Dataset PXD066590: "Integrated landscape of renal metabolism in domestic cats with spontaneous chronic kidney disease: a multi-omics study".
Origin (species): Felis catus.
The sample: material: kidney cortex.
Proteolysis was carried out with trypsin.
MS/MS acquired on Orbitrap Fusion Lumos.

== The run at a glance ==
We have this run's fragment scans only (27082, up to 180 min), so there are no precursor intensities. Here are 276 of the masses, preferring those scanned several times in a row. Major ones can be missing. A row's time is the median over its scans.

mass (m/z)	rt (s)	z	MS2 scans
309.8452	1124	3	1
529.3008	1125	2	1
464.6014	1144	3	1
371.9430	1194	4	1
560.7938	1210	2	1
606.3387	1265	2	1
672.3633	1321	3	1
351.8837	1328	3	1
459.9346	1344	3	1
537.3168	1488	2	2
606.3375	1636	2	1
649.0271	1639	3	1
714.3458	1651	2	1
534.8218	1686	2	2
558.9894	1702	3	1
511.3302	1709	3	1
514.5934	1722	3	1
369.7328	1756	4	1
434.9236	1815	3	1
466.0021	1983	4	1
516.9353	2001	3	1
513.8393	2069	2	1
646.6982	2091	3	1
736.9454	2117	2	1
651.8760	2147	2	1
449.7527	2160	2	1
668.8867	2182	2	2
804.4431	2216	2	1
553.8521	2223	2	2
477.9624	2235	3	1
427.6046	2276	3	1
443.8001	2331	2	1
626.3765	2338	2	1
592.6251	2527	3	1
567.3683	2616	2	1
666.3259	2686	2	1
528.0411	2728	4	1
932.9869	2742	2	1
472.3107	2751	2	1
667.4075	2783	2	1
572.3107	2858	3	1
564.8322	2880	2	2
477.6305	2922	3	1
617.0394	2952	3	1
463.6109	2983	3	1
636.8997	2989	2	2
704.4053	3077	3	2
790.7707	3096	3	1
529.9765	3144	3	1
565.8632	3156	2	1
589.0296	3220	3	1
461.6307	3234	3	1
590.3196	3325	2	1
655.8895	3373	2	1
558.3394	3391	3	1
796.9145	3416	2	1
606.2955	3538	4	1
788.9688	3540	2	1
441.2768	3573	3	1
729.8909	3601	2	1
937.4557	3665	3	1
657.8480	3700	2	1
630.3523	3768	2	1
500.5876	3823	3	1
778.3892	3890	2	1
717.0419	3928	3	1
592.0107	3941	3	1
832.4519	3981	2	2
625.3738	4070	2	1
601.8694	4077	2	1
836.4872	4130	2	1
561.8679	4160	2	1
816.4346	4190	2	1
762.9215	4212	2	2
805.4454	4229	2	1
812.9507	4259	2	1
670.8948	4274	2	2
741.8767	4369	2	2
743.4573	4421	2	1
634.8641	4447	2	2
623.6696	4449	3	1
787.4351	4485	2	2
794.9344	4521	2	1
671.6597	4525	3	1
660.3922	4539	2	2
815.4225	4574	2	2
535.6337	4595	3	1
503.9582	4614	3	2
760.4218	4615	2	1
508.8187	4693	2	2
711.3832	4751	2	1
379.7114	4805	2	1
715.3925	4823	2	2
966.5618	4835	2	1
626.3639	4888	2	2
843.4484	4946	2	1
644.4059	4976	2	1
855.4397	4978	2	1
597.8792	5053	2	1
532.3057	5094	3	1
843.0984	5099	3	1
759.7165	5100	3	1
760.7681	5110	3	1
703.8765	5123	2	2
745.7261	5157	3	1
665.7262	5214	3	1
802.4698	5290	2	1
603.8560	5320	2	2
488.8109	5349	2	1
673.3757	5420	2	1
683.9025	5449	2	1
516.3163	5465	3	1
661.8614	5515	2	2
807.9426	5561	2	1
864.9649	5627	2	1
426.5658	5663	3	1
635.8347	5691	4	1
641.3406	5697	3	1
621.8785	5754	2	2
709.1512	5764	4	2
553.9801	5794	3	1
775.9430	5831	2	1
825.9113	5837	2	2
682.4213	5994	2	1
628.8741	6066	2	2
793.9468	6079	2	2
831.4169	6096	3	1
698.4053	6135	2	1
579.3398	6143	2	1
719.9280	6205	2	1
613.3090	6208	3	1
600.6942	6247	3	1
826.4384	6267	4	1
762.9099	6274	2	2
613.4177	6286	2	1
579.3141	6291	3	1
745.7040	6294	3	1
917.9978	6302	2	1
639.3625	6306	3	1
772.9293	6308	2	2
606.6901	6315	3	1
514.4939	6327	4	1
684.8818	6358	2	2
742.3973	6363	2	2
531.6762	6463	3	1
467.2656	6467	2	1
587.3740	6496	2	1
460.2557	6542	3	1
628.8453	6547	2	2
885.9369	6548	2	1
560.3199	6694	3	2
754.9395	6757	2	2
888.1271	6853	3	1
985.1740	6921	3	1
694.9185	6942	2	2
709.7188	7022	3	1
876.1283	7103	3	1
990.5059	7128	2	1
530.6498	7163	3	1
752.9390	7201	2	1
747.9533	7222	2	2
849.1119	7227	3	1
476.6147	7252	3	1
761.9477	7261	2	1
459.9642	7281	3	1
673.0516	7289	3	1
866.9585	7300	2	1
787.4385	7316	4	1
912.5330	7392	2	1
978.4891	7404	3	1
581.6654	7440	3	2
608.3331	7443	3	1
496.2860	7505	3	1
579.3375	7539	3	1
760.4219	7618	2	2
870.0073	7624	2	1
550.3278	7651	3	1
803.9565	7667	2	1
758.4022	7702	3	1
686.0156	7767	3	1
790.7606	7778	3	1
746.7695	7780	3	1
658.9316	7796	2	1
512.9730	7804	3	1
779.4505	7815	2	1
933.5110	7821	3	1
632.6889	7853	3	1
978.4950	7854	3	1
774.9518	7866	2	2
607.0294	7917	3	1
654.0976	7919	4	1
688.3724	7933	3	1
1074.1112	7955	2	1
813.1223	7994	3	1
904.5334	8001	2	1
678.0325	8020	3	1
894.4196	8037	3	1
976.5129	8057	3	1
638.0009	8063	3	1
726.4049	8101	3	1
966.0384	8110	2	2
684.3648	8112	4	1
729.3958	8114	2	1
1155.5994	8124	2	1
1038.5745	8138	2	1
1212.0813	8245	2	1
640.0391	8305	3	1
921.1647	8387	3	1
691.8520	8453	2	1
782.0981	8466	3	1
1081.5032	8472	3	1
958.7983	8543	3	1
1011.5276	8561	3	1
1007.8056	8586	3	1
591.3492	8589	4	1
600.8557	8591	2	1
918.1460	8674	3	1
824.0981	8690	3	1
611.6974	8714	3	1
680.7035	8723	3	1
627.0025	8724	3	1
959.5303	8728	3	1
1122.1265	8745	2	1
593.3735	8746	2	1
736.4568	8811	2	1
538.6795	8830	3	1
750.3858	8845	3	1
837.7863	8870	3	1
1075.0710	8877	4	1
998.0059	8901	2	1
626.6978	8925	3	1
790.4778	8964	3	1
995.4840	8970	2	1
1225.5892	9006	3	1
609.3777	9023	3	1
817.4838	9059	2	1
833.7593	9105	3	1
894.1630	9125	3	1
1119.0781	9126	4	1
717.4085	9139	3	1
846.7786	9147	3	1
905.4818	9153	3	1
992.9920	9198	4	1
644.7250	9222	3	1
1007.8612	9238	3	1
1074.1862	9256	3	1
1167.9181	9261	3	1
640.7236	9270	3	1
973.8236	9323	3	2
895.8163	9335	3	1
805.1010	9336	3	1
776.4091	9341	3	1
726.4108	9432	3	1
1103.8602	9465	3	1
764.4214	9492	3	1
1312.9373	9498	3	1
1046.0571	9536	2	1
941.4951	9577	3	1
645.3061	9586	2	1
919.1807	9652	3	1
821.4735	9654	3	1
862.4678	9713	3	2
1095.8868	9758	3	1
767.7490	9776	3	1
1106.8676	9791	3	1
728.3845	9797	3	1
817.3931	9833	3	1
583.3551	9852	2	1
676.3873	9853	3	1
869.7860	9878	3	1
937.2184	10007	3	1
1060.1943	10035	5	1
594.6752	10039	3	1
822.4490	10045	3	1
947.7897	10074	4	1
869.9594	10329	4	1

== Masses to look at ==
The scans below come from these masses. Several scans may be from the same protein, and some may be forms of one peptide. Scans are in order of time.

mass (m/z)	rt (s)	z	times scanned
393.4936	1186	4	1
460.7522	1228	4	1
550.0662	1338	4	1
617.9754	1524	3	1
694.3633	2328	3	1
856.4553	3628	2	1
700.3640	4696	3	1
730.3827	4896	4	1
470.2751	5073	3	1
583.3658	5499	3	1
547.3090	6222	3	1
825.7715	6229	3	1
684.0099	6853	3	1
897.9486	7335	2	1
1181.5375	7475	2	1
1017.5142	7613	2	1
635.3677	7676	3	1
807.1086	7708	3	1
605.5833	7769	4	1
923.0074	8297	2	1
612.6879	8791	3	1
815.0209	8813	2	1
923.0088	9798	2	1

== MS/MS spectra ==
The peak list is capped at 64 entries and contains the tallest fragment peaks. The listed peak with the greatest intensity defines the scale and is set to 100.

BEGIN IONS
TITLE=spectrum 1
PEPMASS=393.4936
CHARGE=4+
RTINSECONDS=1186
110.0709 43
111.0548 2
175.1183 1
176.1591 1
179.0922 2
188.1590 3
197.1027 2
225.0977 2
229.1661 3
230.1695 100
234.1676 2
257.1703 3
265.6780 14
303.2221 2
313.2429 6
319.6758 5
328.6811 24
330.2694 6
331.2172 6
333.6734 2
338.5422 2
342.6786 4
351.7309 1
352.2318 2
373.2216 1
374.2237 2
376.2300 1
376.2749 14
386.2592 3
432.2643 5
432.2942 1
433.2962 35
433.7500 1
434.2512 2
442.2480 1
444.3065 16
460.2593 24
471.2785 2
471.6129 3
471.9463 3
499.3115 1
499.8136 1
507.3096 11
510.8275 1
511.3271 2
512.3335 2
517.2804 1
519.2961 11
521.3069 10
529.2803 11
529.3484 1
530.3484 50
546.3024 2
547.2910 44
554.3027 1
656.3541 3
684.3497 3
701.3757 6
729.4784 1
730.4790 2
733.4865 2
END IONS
Fragment assignments:
* 110.0709 = immonium H
* 197.1027 = internal SH-CO
* 225.0977 = internal SH
* 230.1695 = tag ion
* 265.6780 = y(3)++
* 303.2221 = a(1)
* 331.2172 = b(1)
* 333.6734 = b(4)-H2O++
* 342.6786 = b(4)++
* 376.2749 = y(1)
* 432.2643 = a(2)
* 433.2962 = y(2)
* 442.2480 = b(2)-H2O
* 444.3065 = y(4)++
* 460.2593 = b(2)
* 519.2961 = a(3)
* 521.3069 = b(5)++
* 529.2803 = b(3)-H2O
* 530.3484 = y(3)
* 547.2910 = b(3)
* 656.3541 = a(4)
* 684.3497 = b(4)
Possible sequences:
  (tmt)-TESHK(tmt)PGK(tmt), 0.99
Source protein: Histone H2A (H2AC21, A0ABI8A910)

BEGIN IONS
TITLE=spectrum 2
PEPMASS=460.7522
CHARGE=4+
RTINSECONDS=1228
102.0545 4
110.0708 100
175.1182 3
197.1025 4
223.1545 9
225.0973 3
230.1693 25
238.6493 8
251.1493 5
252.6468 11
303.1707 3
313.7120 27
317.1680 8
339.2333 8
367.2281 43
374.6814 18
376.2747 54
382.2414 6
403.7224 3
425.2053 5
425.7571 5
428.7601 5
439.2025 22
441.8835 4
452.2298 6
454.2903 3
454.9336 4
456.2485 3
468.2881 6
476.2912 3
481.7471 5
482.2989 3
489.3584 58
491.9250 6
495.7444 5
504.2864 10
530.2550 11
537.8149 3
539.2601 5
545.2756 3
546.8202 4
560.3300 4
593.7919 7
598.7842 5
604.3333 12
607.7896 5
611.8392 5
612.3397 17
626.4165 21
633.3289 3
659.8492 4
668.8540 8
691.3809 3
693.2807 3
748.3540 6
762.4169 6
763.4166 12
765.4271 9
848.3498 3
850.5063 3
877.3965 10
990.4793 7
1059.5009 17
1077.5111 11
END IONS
Fragment assignments:
* 102.0545 = immonium E
* 110.0708 = immonium H
* 197.1025 = internal SH-CO
* 223.1545 = internal HI-CO
* 225.0973 = internal SH
* 230.1693 = tag ion
* 251.1493 = internal HI
* 252.6468 = b(2)++
* 313.7120 = y(3)++
* 317.1680 = b(3)++
* 339.2333 = a(1)
* 367.2281 = b(1)
* 374.6814 = b(4)++
* 376.2747 = y(1)
* 382.2414 = y(4)++
* 425.7571 = y(5)++
* 439.2025 = b(5)++
* 456.2485 = precursor-H2O++++
* 476.2912 = a(2)
* 482.2989 = y(6)++
* 489.3584 = y(2)
* 491.9250 = y(10)+++
* 495.7444 = b(6)++
* 504.2864 = b(2)
* 530.2550 = b(7)-H2O++
* 537.8149 = y(7)-H2O++
* 539.2601 = b(7)++
* 546.8202 = y(7)++
* 598.7842 = b(8)-H2O++
* 604.3333 = y(8)++
* 607.7896 = b(8)++
* 626.4165 = y(3)
* 633.3289 = b(3)
* 659.8492 = y(9)-H2O++
* 668.8540 = y(9)++
* 748.3540 = b(4)
* 850.5063 = y(5)
* 877.3965 = b(5)
* 990.4793 = b(6)
* 1059.5009 = b(7)-H2O
* 1077.5111 = b(7)
Possible sequences:
  (tmt)-HHEDEISHHIK(tmt), 0.99
Source protein: ATPase inhibitor, mitochondrial (A0ABI7ZT71)

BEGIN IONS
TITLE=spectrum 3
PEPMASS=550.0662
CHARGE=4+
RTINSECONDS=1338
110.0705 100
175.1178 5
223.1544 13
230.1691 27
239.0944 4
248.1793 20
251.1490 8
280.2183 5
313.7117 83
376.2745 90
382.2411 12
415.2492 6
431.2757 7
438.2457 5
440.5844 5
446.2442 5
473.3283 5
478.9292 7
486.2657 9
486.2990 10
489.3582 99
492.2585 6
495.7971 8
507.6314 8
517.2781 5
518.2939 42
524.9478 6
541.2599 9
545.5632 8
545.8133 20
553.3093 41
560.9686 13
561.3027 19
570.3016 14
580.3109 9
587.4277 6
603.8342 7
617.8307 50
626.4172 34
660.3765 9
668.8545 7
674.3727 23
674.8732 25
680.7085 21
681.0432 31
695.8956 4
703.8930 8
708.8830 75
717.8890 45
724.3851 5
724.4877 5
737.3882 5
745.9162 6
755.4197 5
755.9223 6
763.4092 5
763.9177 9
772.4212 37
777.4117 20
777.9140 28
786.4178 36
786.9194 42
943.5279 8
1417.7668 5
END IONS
Relative to scan 2, this peptide measures about 357.26 Da heavier. Shared peaks include scan 2's y(1), y(2), y(3), y(3)++, y(4)++ and y(9)++. Shifted by that mass, divided by the ion's charge: that scan's b(1) to 724.4877 (b(2) here), b(2)++ to 431.2757 (b(3)++ here), b(3)++ to 495.7971 (b(4)++ here), b(4)++ to 553.3093 (b(5)++ here), b(5)++ to 617.8307 (b(6)++ here).
Fragment assignments:
* 110.0705 = immonium H
* 223.1544 = internal HI-CO
* 230.1691 = tag ion
* 251.1490 = internal HI
* 313.7117 = y(3)++
* 376.2745 = y(1)
* 382.2411 = y(4)++
* 431.2757 = b(3)++
* 478.9292 = b(8)+++
* 489.3582 = y(2)
* 495.7971 = b(4)++
* 545.5632 = precursor-H2O++++
* 545.8133 = precursor-NH3++++
* 553.3093 = b(5)++
* 570.3016 = b(10)+++
* 587.4277 = b(1)
* 617.8307 = b(6)++
* 626.4172 = y(3)
* 668.8545 = y(9)++
* 674.3727 = b(7)++
* 674.8732 = b(7)++ 13C
* 708.8830 = b(8)-H2O++
* 717.8890 = b(8)++
* 724.4877 = b(2)
* 737.3882 = y(10)++
* 777.4117 = b(9)-H2O++
* 777.9140 = b(9)-H2O++ 13C
* 786.4178 = b(9)++
* 786.9194 = b(9)++ 13C
Possible sequences:
  (tmt)-K(tmt)HHEDEISHHIK(tmt), 0.99
Source protein: ATPase inhibitor, mitochondrial (A0ABI7ZT71)

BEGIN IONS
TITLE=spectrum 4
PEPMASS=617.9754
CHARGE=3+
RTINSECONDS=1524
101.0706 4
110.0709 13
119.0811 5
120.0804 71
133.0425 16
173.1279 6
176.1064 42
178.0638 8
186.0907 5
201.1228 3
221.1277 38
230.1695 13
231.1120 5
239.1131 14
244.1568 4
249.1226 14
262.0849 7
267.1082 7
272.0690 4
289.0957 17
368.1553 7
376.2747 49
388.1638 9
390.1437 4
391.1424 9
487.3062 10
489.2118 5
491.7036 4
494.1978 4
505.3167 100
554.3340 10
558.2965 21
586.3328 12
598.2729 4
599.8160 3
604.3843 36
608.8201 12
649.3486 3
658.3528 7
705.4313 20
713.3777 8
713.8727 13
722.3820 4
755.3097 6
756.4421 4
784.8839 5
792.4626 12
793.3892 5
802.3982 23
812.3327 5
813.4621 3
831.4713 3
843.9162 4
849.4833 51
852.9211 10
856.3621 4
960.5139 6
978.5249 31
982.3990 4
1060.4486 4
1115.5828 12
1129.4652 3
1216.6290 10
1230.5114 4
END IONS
Fragment assignments:
* 101.0706 = immonium Q
* 110.0709 = immonium H
* 120.0804 = immonium F
* 133.0425 = immonium C(cam)
* 173.1279 = internal VT-CO
* 201.1228 = internal VT
* 221.1277 = a(2)
* 230.1695 = tag ion
* 231.1120 = b(2)-H2O
* 239.1131 = internal TH
* 244.1568 = y(2)-H2O++
* 249.1226 = b(2)
* 262.0849 = internal TC(cam)
* 267.1082 = internal HE
* 289.0957 = internal C(cam)Q
* 368.1553 = internal THE
* 376.2747 = y(1)
* 388.1638 = internal C(cam)QV
* 390.1437 = internal TC(cam)Q
* 391.1424 = b(3)-H2O
* 487.3062 = y(2)-H2O
* 489.2118 = internal TC(cam)QV
* 505.3167 = y(2)
* 558.2965 = y(8)++
* 599.8160 = y(9)-H2O++
* 604.3843 = y(3)
* 608.8201 = y(9)++
* 649.3486 = y(10)-H2O++
* 658.3528 = y(10)++
* 705.4313 = y(4)
* 713.3777 = y(11)-H2O++
* 713.8727 = y(11)-NH3++
* 722.3820 = y(11)++
* 792.4626 = y(5)
* 793.3892 = y(12)-H2O++
* 802.3982 = y(12)++
* 831.4713 = y(6)-H2O
* 843.9162 = y(13)-H2O++
* 849.4833 = y(6)
* 852.9211 = y(13)++
* 960.5139 = y(7)-H2O
* 978.5249 = y(7)
* 1060.4486 = b(9)
* 1115.5828 = y(8)
* 1129.4652 = b(10)-H2O
* 1216.6290 = y(9)
* 1230.5114 = b(11)-H2O
Possible sequences:
  FTC(cam)QVTHEGSTVEK(tmt), 0.99
Source protein: Ig-like domain-containing protein (A0ABI7XR57)

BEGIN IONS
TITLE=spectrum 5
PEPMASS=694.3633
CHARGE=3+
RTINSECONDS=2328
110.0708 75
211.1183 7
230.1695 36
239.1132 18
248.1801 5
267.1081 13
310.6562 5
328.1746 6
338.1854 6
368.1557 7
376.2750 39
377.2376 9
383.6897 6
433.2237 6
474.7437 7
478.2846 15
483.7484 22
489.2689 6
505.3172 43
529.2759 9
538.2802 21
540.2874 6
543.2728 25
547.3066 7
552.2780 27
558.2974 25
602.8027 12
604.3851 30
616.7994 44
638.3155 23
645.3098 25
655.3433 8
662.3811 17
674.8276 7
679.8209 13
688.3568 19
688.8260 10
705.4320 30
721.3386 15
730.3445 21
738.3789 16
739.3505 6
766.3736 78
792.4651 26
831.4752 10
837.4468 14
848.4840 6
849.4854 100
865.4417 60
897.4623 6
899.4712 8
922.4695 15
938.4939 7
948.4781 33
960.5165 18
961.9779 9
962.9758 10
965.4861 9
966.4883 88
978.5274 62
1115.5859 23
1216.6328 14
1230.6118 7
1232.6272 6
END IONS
Compared with scan 4, this peptide measures about 229.16 Da heavier. Recurring here: scan 4's y(3), y(4), y(5), y(6), y(7), y(8), y(8)++ and y(9). Moved by the same mass: scan 4's b(2) to 478.2846.
Fragment assignments:
* 110.0708 = immonium H
* 211.1183 = internal TH-CO
* 230.1695 = tag ion
* 239.1132 = internal TH
* 267.1081 = internal HE
* 368.1557 = internal THE
* 376.2750 = y(1)
* 377.2376 = b(1)
* 478.2846 = b(2)
* 505.3172 = y(2)
* 543.2728 = b(7)-H2O++
* 552.2780 = b(7)++
* 558.2974 = y(8)++
* 604.3851 = y(3)
* 616.7994 = b(8)++
* 638.3155 = b(3)
* 645.3098 = b(9)++
* 679.8209 = b(10)-H2O++
* 688.3568 = precursor-H2O+++
* 688.8260 = b(10)++
* 705.4320 = y(4)
* 730.3445 = b(11)-H2O++
* 738.3789 = a(4)
* 739.3505 = b(11)++
* 766.3736 = b(4)
* 792.4651 = y(5)
* 831.4752 = y(6)-H2O
* 837.4468 = a(5)
* 849.4854 = y(6)
* 865.4417 = b(5)
* 938.4939 = a(6)
* 948.4781 = b(6)-H2O
* 960.5165 = y(7)-H2O
* 966.4883 = b(6)
* 978.5274 = y(7)
* 1115.5859 = y(8)
* 1216.6328 = y(9)
Possible sequences:
  (tmt)-FTC(cam)QVTHEGSTVEK(tmt), 0.99
Source protein: Ig-like domain-containing protein (A0ABI7XR57)

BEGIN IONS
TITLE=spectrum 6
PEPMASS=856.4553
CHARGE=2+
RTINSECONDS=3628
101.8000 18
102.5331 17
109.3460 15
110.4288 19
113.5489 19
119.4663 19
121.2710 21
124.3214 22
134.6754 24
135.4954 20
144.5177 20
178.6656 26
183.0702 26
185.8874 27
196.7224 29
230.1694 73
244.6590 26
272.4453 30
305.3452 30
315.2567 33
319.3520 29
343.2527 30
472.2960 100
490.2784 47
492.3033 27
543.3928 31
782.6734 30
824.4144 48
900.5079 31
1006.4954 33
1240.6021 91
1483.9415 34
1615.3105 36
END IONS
Fragment assignments:
* 230.1694 = tag ion
* 315.2567 = a(1)
* 343.2527 = b(1)
* 472.2960 = b(2)
* 490.2784 = y(4)
* 1006.4954 = y(9)
* 1240.6021 = y(11)
Possible sequences:
  (tmt)-LEPHSLSNDALMR, 0.90
Source protein: Direct IAP-binding protein with low pI (DIABLO, A0ABI8AHJ3)

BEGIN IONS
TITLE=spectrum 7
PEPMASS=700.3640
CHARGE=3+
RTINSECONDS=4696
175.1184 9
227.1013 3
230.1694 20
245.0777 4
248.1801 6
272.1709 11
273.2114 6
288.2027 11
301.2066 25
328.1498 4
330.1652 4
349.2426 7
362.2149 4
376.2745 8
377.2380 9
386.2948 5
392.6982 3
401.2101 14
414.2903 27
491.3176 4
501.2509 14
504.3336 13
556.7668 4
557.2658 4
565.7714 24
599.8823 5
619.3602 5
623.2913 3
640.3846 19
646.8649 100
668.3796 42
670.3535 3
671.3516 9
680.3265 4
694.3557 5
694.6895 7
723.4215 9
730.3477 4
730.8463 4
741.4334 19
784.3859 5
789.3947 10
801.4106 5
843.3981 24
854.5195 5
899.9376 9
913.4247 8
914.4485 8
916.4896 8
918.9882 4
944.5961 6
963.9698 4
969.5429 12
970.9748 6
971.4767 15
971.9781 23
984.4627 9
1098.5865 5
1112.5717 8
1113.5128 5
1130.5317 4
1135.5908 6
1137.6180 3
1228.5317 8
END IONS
Fragment assignments:
* 175.1184 = y(1)
* 227.1013 = internal PE
* 230.1694 = tag ion
* 245.0777 = internal DE
* 272.1709 = y(2)
* 273.2114 = a(1)
* 301.2066 = b(1)
* 328.1498 = internal PET
* 330.1652 = internal TID
* 386.2948 = a(2)
* 392.6982 = y(6)-NH3++
* 401.2101 = y(6)++
* 414.2903 = b(2)
* 501.2509 = y(8)++
* 556.7668 = y(9)-H2O++
* 557.2658 = y(9)-H2O++ 13C
* 565.7714 = y(9)++
* 640.3846 = b(4)
* 694.3557 = precursor-H2O+++
* 694.6895 = precursor-NH3+++
* 723.4215 = b(5)-H2O
* 730.3477 = y(12)++
* 730.8463 = y(12)++ 13C
* 741.4334 = b(5)
* 784.3859 = y(6)-NH3
* 801.4106 = y(6)
* 843.3981 = y(14)++
* 854.5195 = b(6)
* 899.9376 = y(15)++
* 913.4247 = y(7)-NH3
* 914.4485 = b(14)++
* 969.5429 = b(7)
* 984.4627 = y(8)-NH3
* 1098.5865 = b(8)
* 1113.5128 = y(9)-NH3
* 1130.5317 = y(9)
* 1228.5317 = y(10)-NH3
Possible sequences:
  (tmt)-ALPETIDEAENMQRPR, 0.99
Source protein: Major facilitator superfamily (MFS) profile domain-containing protein (SLC22A2, A0ABI7ZJU0)

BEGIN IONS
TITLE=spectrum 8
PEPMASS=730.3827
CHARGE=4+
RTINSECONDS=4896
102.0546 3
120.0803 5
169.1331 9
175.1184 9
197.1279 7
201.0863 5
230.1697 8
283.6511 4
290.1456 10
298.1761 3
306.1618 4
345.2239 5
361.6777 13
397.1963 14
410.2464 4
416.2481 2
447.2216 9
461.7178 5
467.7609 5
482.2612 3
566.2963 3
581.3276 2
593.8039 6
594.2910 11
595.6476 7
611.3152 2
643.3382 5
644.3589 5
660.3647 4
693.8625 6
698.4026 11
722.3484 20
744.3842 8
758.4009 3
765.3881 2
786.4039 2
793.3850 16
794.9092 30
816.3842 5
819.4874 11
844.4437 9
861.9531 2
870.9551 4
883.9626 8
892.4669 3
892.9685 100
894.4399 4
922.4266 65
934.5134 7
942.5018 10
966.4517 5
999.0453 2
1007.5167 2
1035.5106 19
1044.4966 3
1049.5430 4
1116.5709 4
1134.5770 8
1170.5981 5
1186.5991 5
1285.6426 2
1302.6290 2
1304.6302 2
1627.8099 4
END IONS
Fragment assignments:
* 102.0546 = immonium E
* 120.0803 = immonium F
* 169.1331 = internal VP-CO
* 175.1184 = y(1)
* 197.1279 = internal VP
* 201.0863 = internal AE
* 230.1697 = tag ion
* 298.1761 = internal PVT
* 410.2464 = y(5)++
* 447.2216 = b(2)
* 467.7609 = y(6)++
* 566.2963 = a(3)
* 593.8039 = y(8)++
* 594.2910 = b(3)
* 595.6476 = y(14)+++
* 643.3382 = y(9)++
* 693.8625 = y(10)++
* 722.3484 = b(4)
* 744.3842 = y(11)++
* 765.3881 = a(5)
* 793.3850 = b(5)
* 794.9092 = y(12)++
* 819.4874 = y(5)
* 844.4437 = y(13)++
* 883.9626 = y(14)-H2O++
* 892.9685 = y(14)++
* 922.4266 = b(6)
* 934.5134 = y(6)
* 942.5018 = y(15)++
* 999.0453 = y(16)++
* 1007.5167 = a(7)
* 1035.5106 = b(7)
* 1049.5430 = y(7)
* 1116.5709 = b(8)-H2O
* 1134.5770 = b(8)
* 1186.5991 = y(8)
Possible sequences:
  (tmt)-GC(cam)FQAEIVPVTTTVHDDK(tmt)GTER, 0.99
Source protein: Acetyl-CoA acyltransferase 1 (ACAA1, A0ABI7WP67)

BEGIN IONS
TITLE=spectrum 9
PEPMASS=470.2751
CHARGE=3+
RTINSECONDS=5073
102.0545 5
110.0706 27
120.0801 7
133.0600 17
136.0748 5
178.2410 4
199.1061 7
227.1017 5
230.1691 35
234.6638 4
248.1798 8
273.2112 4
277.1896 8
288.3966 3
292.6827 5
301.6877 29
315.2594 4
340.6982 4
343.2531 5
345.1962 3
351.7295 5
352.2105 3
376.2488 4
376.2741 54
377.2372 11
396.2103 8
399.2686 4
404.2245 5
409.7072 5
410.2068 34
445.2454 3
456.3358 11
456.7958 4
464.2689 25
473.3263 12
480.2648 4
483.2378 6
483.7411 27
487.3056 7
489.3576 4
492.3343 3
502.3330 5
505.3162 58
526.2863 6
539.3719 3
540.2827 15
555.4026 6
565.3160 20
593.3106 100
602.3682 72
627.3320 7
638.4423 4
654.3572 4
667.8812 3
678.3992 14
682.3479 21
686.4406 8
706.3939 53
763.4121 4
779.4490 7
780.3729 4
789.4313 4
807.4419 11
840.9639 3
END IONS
Fragment assignments:
* 102.0545 = immonium E
* 120.0801 = immonium F
* 199.1061 = internal TP
* 227.1017 = internal PE
* 230.1691 = tag ion
* 292.6827 = y(3)-H2O++
* 301.6877 = y(3)++
* 352.2105 = y(4)++
* 376.2741 = y(1)
* 377.2372 = b(1)
* 464.2689 = b(2)
* 487.3056 = y(2)-H2O
* 505.3162 = y(2)
* 565.3160 = a(3)
* 593.3106 = b(3)
* 602.3682 = y(3)
* 678.3992 = a(4)
* 706.3939 = b(4)
* 779.4490 = a(5)
* 789.4313 = b(5)-H2O
* 807.4419 = b(5)
Possible sequences:
  (tmt)-FSELTPEK(tmt), 0.99
Source protein: T-complex protein 1 subunit epsilon (CCT5, A0ABI7YZ56)

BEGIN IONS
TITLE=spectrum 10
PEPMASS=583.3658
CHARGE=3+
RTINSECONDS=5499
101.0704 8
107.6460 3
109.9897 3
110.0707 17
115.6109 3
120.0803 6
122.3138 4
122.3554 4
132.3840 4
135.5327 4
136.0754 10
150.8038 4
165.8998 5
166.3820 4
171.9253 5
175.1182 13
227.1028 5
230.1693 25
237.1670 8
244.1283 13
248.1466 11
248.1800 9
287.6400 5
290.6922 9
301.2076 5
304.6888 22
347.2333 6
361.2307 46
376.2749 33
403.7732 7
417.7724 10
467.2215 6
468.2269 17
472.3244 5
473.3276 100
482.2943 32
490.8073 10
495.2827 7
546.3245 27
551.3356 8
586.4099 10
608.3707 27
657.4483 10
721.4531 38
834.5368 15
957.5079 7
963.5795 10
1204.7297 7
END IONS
Fragment assignments:
* 101.0704 = immonium Q
* 110.0707 = immonium H
* 230.1693 = tag ion
* 237.1670 = y(2)++
* 248.1466 = b(3)++
* 301.2076 = b(1)
* 304.6888 = b(4)++
* 361.2307 = b(5)++
* 376.2749 = y(1)
* 417.7724 = b(6)++
* 473.3276 = y(2)
* 482.2943 = b(7)++
* 495.2827 = b(3)
* 546.3245 = b(8)++
* 586.4099 = y(3)
* 608.3707 = b(4)
* 657.4483 = y(4)
* 721.4531 = b(5)
* 834.5368 = b(6)
* 963.5795 = b(7)
Possible sequences:
  (tmt)-AHGLLIEQALPK(tmt), 0.99
Source protein: 5'-nucleotidase (NT5C3A, A0ABI7WGX9)

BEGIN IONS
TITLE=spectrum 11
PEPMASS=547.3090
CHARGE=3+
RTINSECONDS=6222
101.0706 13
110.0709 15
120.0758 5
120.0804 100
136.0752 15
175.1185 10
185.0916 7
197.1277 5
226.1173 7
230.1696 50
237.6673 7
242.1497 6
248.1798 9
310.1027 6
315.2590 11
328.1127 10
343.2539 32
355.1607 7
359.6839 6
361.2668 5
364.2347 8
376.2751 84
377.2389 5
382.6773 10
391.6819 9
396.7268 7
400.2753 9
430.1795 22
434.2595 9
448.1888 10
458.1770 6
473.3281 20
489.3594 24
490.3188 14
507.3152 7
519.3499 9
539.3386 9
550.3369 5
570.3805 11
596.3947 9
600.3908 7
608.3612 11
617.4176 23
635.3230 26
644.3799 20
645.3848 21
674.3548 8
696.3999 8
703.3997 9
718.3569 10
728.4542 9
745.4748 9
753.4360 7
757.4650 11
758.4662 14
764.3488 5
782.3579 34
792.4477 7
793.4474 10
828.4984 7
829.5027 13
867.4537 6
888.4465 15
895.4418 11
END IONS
Fragment assignments:
* 101.0706 = immonium Q
* 120.0804 = immonium F
* 230.1696 = tag ion
* 376.2751 = y(1)
* 377.2389 = b(1)
* 489.3594 = y(2)
* 600.3908 = y(3)-NH3
* 617.4176 = y(3)
* 635.3230 = b(3)
* 718.3569 = b(4)-CH4SO
* 728.4542 = y(4)-NH3
* 745.4748 = y(4)
* 764.3488 = b(4)-H2O
* 782.3579 = b(4)
* 895.4418 = b(5)
Possible sequences:
  (tmt)-FEEM(ox)IQQIK(tmt), 0.99
Source protein: T-complex protein 1 subunit epsilon (CCT5, A0ABI7YZ56)

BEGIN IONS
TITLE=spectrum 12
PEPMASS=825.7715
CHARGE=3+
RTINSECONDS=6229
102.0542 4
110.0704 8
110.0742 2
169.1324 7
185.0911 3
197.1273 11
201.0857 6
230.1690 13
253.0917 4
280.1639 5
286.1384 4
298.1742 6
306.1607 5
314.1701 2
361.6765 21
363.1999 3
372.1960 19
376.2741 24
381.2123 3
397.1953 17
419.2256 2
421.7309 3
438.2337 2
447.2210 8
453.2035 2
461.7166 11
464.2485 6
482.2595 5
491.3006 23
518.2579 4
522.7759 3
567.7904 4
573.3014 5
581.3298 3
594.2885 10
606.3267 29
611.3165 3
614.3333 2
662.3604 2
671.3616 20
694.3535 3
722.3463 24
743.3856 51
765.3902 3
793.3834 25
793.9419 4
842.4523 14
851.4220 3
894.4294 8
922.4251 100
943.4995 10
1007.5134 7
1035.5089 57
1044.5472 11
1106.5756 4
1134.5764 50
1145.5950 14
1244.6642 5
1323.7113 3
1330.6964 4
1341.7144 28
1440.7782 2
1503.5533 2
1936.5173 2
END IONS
Against scan 8, the neutral mass is about 443.21 Da lighter. Shared peaks include that scan's b(2), b(3), b(4), b(5), b(6), b(7) and b(8). Shifted by that mass, divided by the ion's charge: scan 8's y(5) to 376.2741 (y(1) here), y(6) to 491.3006 (y(2) here), y(7) to 606.3267 (y(3) here), y(8) to 743.3856 (y(4) here), y(8)++ to 372.1960 (y(4)++ here).
Fragment assignments:
* 102.0542 = immonium E
* 110.0704 = immonium H
* 169.1324 = internal VP-CO
* 197.1273 = internal VP
* 201.0857 = internal AE
* 230.1690 = tag ion
* 253.0917 = internal HD
* 280.1639 = internal PVT-H2O
* 298.1742 = internal PVT
* 314.1701 = internal AEI
* 372.1960 = y(4)++
* 376.2741 = y(1)
* 419.2256 = a(2)
* 421.7309 = y(5)++
* 447.2210 = b(2)
* 491.3006 = y(2)
* 522.7759 = y(7)++
* 573.3014 = y(8)++
* 594.2885 = b(3)
* 606.3267 = y(3)
* 662.3604 = y(10)-H2O++
* 671.3616 = y(10)++
* 694.3535 = a(4)
* 722.3463 = b(4)
* 743.3856 = y(4)
* 765.3902 = a(5)
* 793.3834 = b(5)
* 842.4523 = y(5)
* 894.4294 = a(6)
* 922.4251 = b(6)
* 943.4995 = y(6)
* 1007.5134 = a(7)
* 1035.5089 = b(7)
* 1044.5472 = y(7)
* 1106.5756 = a(8)
* 1134.5764 = b(8)
* 1145.5950 = y(8)
* 1244.6642 = y(9)
* 1323.7113 = y(10)-H2O
* 1330.6964 = b(10)
* 1341.7144 = y(10)
* 1440.7782 = y(11)
Possible sequences:
  (tmt)-GC(cam)FQAEIVPVTTTVHDDK(tmt), 0.99
Source protein: Acetyl-CoA acyltransferase 1 (ACAA1, A0ABI7WP67)

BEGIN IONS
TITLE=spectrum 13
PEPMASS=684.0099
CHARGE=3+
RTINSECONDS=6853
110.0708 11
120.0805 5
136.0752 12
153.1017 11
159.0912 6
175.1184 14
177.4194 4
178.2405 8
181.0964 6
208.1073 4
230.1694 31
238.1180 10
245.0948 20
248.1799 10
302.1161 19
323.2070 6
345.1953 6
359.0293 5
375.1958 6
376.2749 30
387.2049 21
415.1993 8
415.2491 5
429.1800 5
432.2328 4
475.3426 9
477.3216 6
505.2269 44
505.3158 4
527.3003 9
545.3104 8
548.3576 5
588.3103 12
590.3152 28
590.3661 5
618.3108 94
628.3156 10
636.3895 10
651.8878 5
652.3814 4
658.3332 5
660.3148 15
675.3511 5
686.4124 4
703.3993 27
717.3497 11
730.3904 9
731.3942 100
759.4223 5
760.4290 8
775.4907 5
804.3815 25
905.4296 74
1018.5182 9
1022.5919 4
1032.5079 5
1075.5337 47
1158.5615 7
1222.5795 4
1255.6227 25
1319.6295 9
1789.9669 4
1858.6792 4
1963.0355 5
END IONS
Fragment assignments:
* 175.1184 = y(1)
* 230.1694 = tag ion
* 245.0948 = internal PM(ox)
* 302.1161 = internal PM(ox)G
* 345.1953 = b(1)
* 375.1958 = y(3)
* 387.2049 = internal C(cam)LI
* 415.1993 = internal IPM(ox)G
* 505.2269 = b(2)
* 588.3103 = y(5)
* 590.3152 = a(3)
* 618.3108 = b(3)
* 628.3156 = y(12)-CH4SO++
* 660.3148 = y(12)++
* 703.3993 = a(4)
* 717.3497 = y(6)
* 731.3942 = b(4)
* 804.3815 = y(7)
* 905.4296 = y(8)
* 1018.5182 = y(9)
* 1032.5079 = b(7)
* 1075.5337 = y(10)
* 1222.5795 = y(11)
* 1255.6227 = y(12)-CH4SO
* 1319.6295 = y(12)
Possible sequences:
  (tmt)-DC(cam)LIPM(ox)GITSENVAER, 0.99
Source protein: Acetyl-CoA acyltransferase 1 (ACAA1, A0ABI7WP67)

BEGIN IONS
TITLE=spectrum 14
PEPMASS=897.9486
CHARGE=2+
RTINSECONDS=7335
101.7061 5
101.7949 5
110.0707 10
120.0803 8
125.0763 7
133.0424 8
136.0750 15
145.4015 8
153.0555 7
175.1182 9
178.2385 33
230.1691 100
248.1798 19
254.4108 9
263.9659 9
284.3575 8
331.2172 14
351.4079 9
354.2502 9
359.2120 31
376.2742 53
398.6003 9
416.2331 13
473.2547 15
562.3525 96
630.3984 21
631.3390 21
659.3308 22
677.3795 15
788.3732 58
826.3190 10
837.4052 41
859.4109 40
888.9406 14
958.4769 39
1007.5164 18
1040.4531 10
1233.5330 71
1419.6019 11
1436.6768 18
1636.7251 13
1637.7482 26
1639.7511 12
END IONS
Fragment assignments:
* 133.0424 = immonium C(cam)
* 230.1691 = tag ion
* 331.2172 = a(1)
* 359.2120 = b(1)
* 376.2742 = y(1)
* 416.2331 = b(2)
* 473.2547 = b(3)
* 562.3525 = y(2)
* 631.3390 = a(4)
* 659.3308 = b(4)
* 677.3795 = y(3)
* 788.3732 = b(5)
* 837.4052 = y(4)
* 859.4109 = b(6)
* 888.9406 = precursor-H2O++
* 958.4769 = b(7)
* 1007.5164 = y(6)
* 1233.5330 = b(9)
* 1419.6019 = b(10)
* 1436.6768 = y(10)
Possible sequences:
  (tmt)-EGGWEAVC(cam)DWK(tmt), 0.99
Source protein: ATP binding cassette subfamily D member 1 (ABCD1, A0ABI7VXG5)

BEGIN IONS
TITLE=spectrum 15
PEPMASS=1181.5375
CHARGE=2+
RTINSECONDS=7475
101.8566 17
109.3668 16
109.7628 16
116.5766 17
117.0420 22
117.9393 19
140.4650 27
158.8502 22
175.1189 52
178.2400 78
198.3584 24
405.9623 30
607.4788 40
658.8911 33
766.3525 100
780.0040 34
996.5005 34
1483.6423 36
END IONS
Fragment assignments:
* 175.1189 = y(1)
* 766.3525 = b(5)
* 1483.6423 = y(14)
Possible sequences:
  (tmt)-NGSYDIGMAC(cam)GVESMSLADR, 0.60
Source protein: Acetyl-CoA acyltransferase 1 (ACAA1, A0ABI7WP67), if the peptide is right

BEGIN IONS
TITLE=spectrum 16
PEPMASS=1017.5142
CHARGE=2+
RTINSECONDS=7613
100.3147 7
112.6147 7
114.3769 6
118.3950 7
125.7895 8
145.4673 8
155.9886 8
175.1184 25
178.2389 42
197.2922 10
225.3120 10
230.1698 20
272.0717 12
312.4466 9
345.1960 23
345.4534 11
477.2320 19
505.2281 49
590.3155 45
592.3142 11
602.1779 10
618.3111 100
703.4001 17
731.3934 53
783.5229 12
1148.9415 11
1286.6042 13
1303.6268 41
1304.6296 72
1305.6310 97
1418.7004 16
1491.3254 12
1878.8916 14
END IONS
Relative to scan 13, this peptide measures about 15.99 Da lighter. Shared peaks include that scan's b(1), b(2), b(3), b(4) and y(1). Moved by the same mass: scan 13's y(12) to 1303.6268.
Fragment assignments:
* 175.1184 = y(1)
* 230.1698 = tag ion
* 345.1960 = b(1)
* 477.2320 = a(2)
* 505.2281 = b(2)
* 590.3155 = a(3)
* 618.3111 = b(3)
* 703.4001 = a(4)
* 731.3934 = b(4)
* 1286.6042 = y(12)-NH3
* 1303.6268 = y(12)
Possible sequences:
  (tmt)-DC(cam)LIPMGITSENVAER, 0.90
Source protein: Acetyl-CoA acyltransferase 1 (ACAA1, A0ABI7WP67)

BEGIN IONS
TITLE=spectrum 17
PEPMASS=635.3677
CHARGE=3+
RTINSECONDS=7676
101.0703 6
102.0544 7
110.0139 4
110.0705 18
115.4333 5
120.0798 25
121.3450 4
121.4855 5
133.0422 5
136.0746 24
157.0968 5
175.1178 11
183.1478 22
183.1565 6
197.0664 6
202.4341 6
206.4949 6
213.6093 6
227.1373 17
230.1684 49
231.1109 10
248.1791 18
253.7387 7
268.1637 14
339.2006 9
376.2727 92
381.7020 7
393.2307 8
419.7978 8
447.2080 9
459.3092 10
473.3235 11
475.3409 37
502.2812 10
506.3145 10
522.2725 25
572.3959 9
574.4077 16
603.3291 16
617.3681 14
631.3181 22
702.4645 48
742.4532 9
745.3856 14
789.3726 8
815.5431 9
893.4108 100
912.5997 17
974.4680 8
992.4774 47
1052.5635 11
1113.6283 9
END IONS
Fragment assignments:
* 101.0703 = immonium Q
* 102.0544 = immonium E
* 120.0798 = immonium F
* 230.1684 = tag ion
* 268.1637 = internal PIG
* 339.2006 = internal PIGA
* 376.2727 = y(1)
* 475.3409 = y(2)
* 502.2812 = b(3)
* 574.4077 = y(3)
* 631.3181 = b(4)
* 702.4645 = y(5)
* 815.5431 = y(6)
* 893.4108 = b(6)
* 912.5997 = y(7)
* 974.4680 = b(7)-H2O
* 992.4774 = b(7)
Possible sequences:
  (tmt)-SGQEFDVPIGAVVK(tmt), 0.99
Source protein: Myosin VIIA (MYO7A, A0ABI7YP26)

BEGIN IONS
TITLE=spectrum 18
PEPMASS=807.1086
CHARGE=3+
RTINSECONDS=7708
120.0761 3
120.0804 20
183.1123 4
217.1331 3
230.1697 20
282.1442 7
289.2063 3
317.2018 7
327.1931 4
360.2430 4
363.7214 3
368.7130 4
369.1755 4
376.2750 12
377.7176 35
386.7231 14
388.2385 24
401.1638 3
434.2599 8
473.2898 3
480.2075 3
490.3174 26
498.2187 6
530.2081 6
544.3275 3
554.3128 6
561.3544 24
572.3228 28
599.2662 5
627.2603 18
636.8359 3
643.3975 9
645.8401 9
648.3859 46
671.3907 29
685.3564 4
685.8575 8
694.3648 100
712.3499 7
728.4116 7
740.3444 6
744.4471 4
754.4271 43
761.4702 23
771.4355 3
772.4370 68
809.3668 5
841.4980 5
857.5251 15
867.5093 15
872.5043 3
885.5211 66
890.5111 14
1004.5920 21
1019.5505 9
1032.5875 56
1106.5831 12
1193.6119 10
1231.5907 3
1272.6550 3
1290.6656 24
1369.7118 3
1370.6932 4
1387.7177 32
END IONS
Fragment assignments:
* 120.0804 = immonium F
* 230.1697 = tag ion
* 282.1442 = internal PPS
* 289.2063 = a(1)
* 317.2018 = b(1)
* 360.2430 = a(2)
* 369.1755 = internal PPSS
* 376.2750 = y(1)
* 388.2385 = b(2)
* 401.1638 = internal PSSE
* 473.2898 = y(2)-NH3
* 490.3174 = y(2)
* 498.2187 = internal PPSSE
* 530.2081 = internal PSSEE
* 544.3275 = y(3)-NH3
* 554.3128 = b(4)-H2O
* 561.3544 = y(3)
* 572.3228 = b(4)
* 627.2603 = internal PPSSEE
* 636.8359 = y(10)-H2O++
* 643.3975 = a(5)
* 645.8401 = y(10)++
* 648.3859 = y(4)
* 671.3907 = b(5)
* 685.3564 = y(11)-H2O++
* 685.8575 = y(11)-NH3++
* 694.3648 = y(11)++
* 744.4471 = y(5)-NH3
* 754.4271 = b(6)-H2O
* 761.4702 = y(5)
* 772.4370 = b(6)
* 857.5251 = a(7)
* 867.5093 = b(7)-H2O
* 872.5043 = y(6)-H2O
* 885.5211 = b(7)
* 890.5111 = y(6)
* 1004.5920 = a(8)
* 1019.5505 = y(7)
* 1032.5875 = b(8)
* 1106.5831 = y(8)
* 1193.6119 = y(9)
* 1272.6550 = y(10)-H2O
* 1290.6656 = y(10)
* 1369.7118 = y(11)-H2O
* 1370.6932 = y(11)-NH3
* 1387.7177 = y(11)
Possible sequences:
  (tmt)-SAPSVTLFPPSSEELSANK(tmt), 0.99
Source protein: a variant or close relative of Ig-like domain-containing protein (A0ABI7XR57)

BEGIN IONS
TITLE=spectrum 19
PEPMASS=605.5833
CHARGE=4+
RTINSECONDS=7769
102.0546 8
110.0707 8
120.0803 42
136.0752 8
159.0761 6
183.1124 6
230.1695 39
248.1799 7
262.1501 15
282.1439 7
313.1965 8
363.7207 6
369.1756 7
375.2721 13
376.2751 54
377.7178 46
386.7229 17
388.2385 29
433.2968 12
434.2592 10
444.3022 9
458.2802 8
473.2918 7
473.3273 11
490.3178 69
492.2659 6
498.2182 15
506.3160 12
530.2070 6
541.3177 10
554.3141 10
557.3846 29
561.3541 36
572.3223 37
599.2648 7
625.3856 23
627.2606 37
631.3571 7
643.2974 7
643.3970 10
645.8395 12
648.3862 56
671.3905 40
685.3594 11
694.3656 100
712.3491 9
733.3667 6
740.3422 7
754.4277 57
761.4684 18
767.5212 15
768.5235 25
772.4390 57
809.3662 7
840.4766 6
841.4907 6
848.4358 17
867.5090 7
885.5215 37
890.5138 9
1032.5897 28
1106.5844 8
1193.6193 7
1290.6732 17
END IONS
The same neutral mass as scan 18, at another charge. Recurring here: scan 18's y(4), y(5), y(6), y(8), y(9), y(10), y(10)++ and y(11)++.
Fragment assignments:
* 102.0546 = immonium E
* 120.0803 = immonium F
* 159.0761 = internal SA
* 230.1695 = tag ion
* 282.1439 = internal PPS
* 369.1756 = internal PPSS
* 376.2751 = y(1)
* 388.2385 = b(2)
* 473.2918 = y(2)-NH3
* 490.3178 = y(2)
* 498.2182 = internal PPSSE
* 530.2070 = internal PSSEE
* 554.3141 = b(4)-H2O
* 561.3541 = y(3)
* 572.3223 = b(4)
* 627.2606 = internal PPSSEE
* 631.3571 = y(4)-NH3
* 643.3970 = a(5)
* 645.8395 = y(10)++
* 648.3862 = y(4)
* 671.3905 = b(5)
* 685.3594 = y(11)-H2O++
* 694.3656 = y(11)++
* 754.4277 = b(6)-H2O
* 761.4684 = y(5)
* 772.4390 = b(6)
* 867.5090 = b(7)-H2O
* 885.5215 = b(7)
* 890.5138 = y(6)
* 1032.5897 = b(8)
* 1106.5844 = y(8)
* 1193.6193 = y(9)
* 1290.6732 = y(10)
Possible sequences:
  (tmt)-SAPSVTLFPPSSEELSANK(tmt), 0.99
Source protein: a variant or close relative of Ig-like domain-containing protein (A0ABI7XR57)

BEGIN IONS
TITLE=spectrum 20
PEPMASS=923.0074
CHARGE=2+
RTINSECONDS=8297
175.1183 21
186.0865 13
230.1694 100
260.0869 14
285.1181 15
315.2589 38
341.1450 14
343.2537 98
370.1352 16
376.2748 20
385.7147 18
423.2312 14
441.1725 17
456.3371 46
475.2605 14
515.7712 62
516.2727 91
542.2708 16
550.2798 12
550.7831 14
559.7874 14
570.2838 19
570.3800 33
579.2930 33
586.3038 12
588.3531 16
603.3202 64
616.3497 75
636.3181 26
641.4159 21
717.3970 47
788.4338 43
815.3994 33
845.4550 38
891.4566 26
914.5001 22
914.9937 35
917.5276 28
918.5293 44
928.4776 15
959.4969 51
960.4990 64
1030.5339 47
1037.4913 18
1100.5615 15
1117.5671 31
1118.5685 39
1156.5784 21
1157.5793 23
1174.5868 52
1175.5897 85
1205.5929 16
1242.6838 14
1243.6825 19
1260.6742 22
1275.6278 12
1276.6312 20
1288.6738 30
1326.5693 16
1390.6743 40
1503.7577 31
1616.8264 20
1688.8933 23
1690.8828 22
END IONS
Fragment assignments:
* 175.1183 = y(1)
* 230.1694 = tag ion
* 315.2589 = a(1)
* 341.1450 = internal PDQ
* 343.2537 = b(1)
* 456.3371 = b(2)
* 475.2605 = y(4)
* 570.3800 = b(3)
* 603.3202 = y(5)
* 641.4159 = b(4)
* 815.3994 = y(7)
* 917.5276 = b(6)
* 928.4776 = y(8)
* 1242.6838 = b(9)
* 1243.6825 = b(9) 13C
* 1275.6278 = y(11)
Possible sequences:
  (tmt)-LINAFELPDQSVNR, 0.99
Source protein: Transporter (SLC6A18, A0ABI7VSZ6)

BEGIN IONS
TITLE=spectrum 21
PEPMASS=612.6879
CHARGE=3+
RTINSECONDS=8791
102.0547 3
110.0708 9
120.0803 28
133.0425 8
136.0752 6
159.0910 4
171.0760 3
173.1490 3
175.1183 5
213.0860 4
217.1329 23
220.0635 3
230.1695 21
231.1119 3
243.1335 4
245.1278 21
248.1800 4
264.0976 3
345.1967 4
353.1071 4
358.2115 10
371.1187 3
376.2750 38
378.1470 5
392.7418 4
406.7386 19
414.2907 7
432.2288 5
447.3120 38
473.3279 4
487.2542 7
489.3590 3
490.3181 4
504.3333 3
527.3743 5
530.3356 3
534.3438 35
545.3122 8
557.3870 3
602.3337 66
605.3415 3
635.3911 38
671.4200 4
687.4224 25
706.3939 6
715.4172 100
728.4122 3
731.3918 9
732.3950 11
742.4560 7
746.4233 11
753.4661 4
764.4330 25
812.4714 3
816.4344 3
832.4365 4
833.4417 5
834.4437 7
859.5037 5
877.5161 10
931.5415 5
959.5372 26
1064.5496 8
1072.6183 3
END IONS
Fragment assignments:
* 102.0547 = immonium E
* 120.0803 = immonium F
* 217.1329 = internal PF-CO
* 230.1695 = tag ion
* 243.1335 = internal LE
* 245.1278 = internal PF
* 345.1967 = b(1)
* 358.2115 = internal IPF
* 376.2750 = y(1)
* 432.2288 = b(2)
* 447.3120 = y(2)
* 487.2542 = internal PFLE
* 534.3438 = y(3)
* 545.3122 = b(3)
* 602.3337 = b(4)
* 635.3911 = y(4)
* 687.4224 = a(5)
* 715.4172 = b(5)
* 764.4330 = y(5)
* 812.4714 = b(6)
* 859.5037 = y(6)-H2O
* 877.5161 = y(6)
* 931.5415 = a(7)
* 959.5372 = b(7)
* 1072.6183 = b(8)
Possible sequences:
  (tmt)-DSLGIPFLETSAK(tmt), 0.99
Source protein: small monomeric GTPase (RAB1A, A0ABI7ZMN3)

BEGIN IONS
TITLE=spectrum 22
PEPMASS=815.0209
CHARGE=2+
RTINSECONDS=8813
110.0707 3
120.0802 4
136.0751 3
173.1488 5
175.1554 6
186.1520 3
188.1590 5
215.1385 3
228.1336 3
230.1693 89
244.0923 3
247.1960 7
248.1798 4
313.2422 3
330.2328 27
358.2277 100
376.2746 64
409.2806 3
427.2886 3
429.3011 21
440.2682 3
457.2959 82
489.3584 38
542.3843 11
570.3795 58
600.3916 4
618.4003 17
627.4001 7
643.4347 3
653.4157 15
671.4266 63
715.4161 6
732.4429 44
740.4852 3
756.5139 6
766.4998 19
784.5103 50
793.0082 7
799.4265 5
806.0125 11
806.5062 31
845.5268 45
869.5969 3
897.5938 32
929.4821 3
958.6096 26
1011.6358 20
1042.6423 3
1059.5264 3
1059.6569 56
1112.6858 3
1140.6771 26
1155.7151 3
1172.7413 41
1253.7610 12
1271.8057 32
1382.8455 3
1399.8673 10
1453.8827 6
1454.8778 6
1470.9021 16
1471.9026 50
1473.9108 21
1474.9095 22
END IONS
Fragment assignments:
* 215.1385 = internal IT
* 228.1336 = internal LN
* 230.1693 = tag ion
* 244.0923 = internal NE
* 330.2328 = a(1)
* 358.2277 = b(1)
* 376.2746 = y(1)
* 427.2886 = internal VITL
* 429.3011 = a(2)
* 440.2682 = b(2)-NH3
* 457.2959 = b(2)
* 489.3584 = y(2)
* 542.3843 = a(3)
* 570.3795 = b(3)
* 600.3916 = y(3)-H2O
* 618.4003 = y(3)
* 627.4001 = y(9)-H2O++
* 643.4347 = a(4)
* 653.4157 = b(4)-H2O
* 671.4266 = b(4)
* 715.4161 = y(4)-NH3
* 732.4429 = y(4)
* 756.5139 = a(5)
* 766.4998 = b(5)-H2O
* 784.5103 = b(5)
* 806.0125 = precursor-H2O++
* 806.5062 = precursor-NH3++
* 845.5268 = y(5)
* 869.5969 = a(6)
* 897.5938 = b(6)
* 958.6096 = y(6)
* 1011.6358 = b(7)
* 1059.6569 = y(7)
* 1112.6858 = a(8)
* 1140.6771 = b(8)
* 1155.7151 = y(8)-NH3
* 1172.7413 = y(8)
* 1253.7610 = b(9)
* 1271.8057 = y(9)
Possible sequences:
  (tmt)-QVITLLNELK(tmt), 0.99
Source protein: Acetyl-CoA acyltransferase 1 (ACAA1, A0ABI7WP67)

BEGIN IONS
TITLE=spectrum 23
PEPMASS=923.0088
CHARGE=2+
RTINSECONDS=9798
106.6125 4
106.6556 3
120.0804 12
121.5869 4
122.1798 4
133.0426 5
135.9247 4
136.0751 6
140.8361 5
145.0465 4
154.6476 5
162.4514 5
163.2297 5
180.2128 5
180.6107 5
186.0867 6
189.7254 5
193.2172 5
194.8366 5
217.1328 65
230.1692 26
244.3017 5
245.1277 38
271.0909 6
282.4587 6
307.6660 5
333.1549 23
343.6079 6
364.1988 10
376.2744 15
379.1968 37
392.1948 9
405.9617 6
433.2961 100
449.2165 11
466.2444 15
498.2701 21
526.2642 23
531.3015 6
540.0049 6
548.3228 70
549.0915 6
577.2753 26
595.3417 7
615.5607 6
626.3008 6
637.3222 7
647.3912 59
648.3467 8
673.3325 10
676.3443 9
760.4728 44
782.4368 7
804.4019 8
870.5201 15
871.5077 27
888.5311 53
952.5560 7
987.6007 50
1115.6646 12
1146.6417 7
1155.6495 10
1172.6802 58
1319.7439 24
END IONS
Fragment assignments: none made
Possible sequences: not identified

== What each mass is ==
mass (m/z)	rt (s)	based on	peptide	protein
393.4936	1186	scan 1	(tmt)-TESHK(tmt)PGK(tmt)	H2AC21
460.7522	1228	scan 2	(tmt)-HHEDEISHHIK(tmt)	ATPase inhibitor, mitochondrial (A0ABI7ZT71)
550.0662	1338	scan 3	(tmt)-K(tmt)HHEDEISHHIK(tmt)	ATPase inhibitor, mitochondrial (A0ABI7ZT71)
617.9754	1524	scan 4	FTC(cam)QVTHEGSTVEK(tmt)	Ig-like domain-containing protein (A0ABI7XR57)
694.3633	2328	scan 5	(tmt)-FTC(cam)QVTHEGSTVEK(tmt)	Ig-like domain-containing protein (A0ABI7XR57)
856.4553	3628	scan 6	(tmt)-LEPHSLSNDALMR	DIABLO
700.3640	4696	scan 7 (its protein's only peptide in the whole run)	(tmt)-ALPETIDEAENMQRPR	SLC22A2 (rests on one peptide)
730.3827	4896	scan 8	(tmt)-GC(cam)FQAEIVPVTTTVHDDK(tmt)GTER	ACAA1
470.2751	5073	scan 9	(tmt)-FSELTPEK(tmt)	CCT5
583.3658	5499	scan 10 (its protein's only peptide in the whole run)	(tmt)-AHGLLIEQALPK(tmt)	NT5C3A (rests on one peptide)
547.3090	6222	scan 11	(tmt)-FEEM(ox)IQQIK(tmt)	CCT5
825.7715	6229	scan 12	(tmt)-GC(cam)FQAEIVPVTTTVHDDK(tmt)	ACAA1
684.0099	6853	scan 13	(tmt)-DC(cam)LIPM(ox)GITSENVAER	ACAA1
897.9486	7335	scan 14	(tmt)-EGGWEAVC(cam)DWK(tmt)	ABCD1
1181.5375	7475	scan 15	(tmt)-NGSYDIGMAC(cam)GVESMSLADR (uncertain)	ACAA1, if the peptide is right
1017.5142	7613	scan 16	(tmt)-DC(cam)LIPMGITSENVAER	ACAA1
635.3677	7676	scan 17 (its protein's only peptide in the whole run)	(tmt)-SGQEFDVPIGAVVK(tmt)	MYO7A (rests on one peptide)
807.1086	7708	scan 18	(tmt)-SAPSVTLFPPSSEELSANK(tmt)	a variant or close relative of Ig-like domain-containing protein (A0ABI7XR57)
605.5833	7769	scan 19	(tmt)-SAPSVTLFPPSSEELSANK(tmt)	a variant or close relative of Ig-like domain-containing protein (A0ABI7XR57)
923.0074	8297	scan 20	(tmt)-LINAFELPDQSVNR	SLC6A18
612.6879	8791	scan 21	(tmt)-DSLGIPFLETSAK(tmt)	RAB1A
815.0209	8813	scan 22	(tmt)-QVITLLNELK(tmt)	ACAA1
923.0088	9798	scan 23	unknown	-

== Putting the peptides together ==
- Scans 2 and 3: 2 peptides of ATPase inhibitor, mitochondrial (A0ABI7ZT71). These scans cover residues 101-112 of its 139 residues.
- Scans 4, 5, 18 and 19: 2 peptides of Ig-like domain-containing protein (A0ABI7XR57) or of its close relatives.
- Scans 8, 12, 13, 16 and 22: 4 peptides of Acetyl-CoA acyltransferase 1 (ACAA1, A0ABI7WP67). These scans cover residues 178-193, 219-240 and 388-397 of its 426 residues. Scan 15 may belong here too.
- Scans 9 and 11: 2 peptides of T-complex protein 1 subunit epsilon (CCT5, A0ABI7YZ56). These scans cover residues 285-293 and 345-352 of its 541 residues.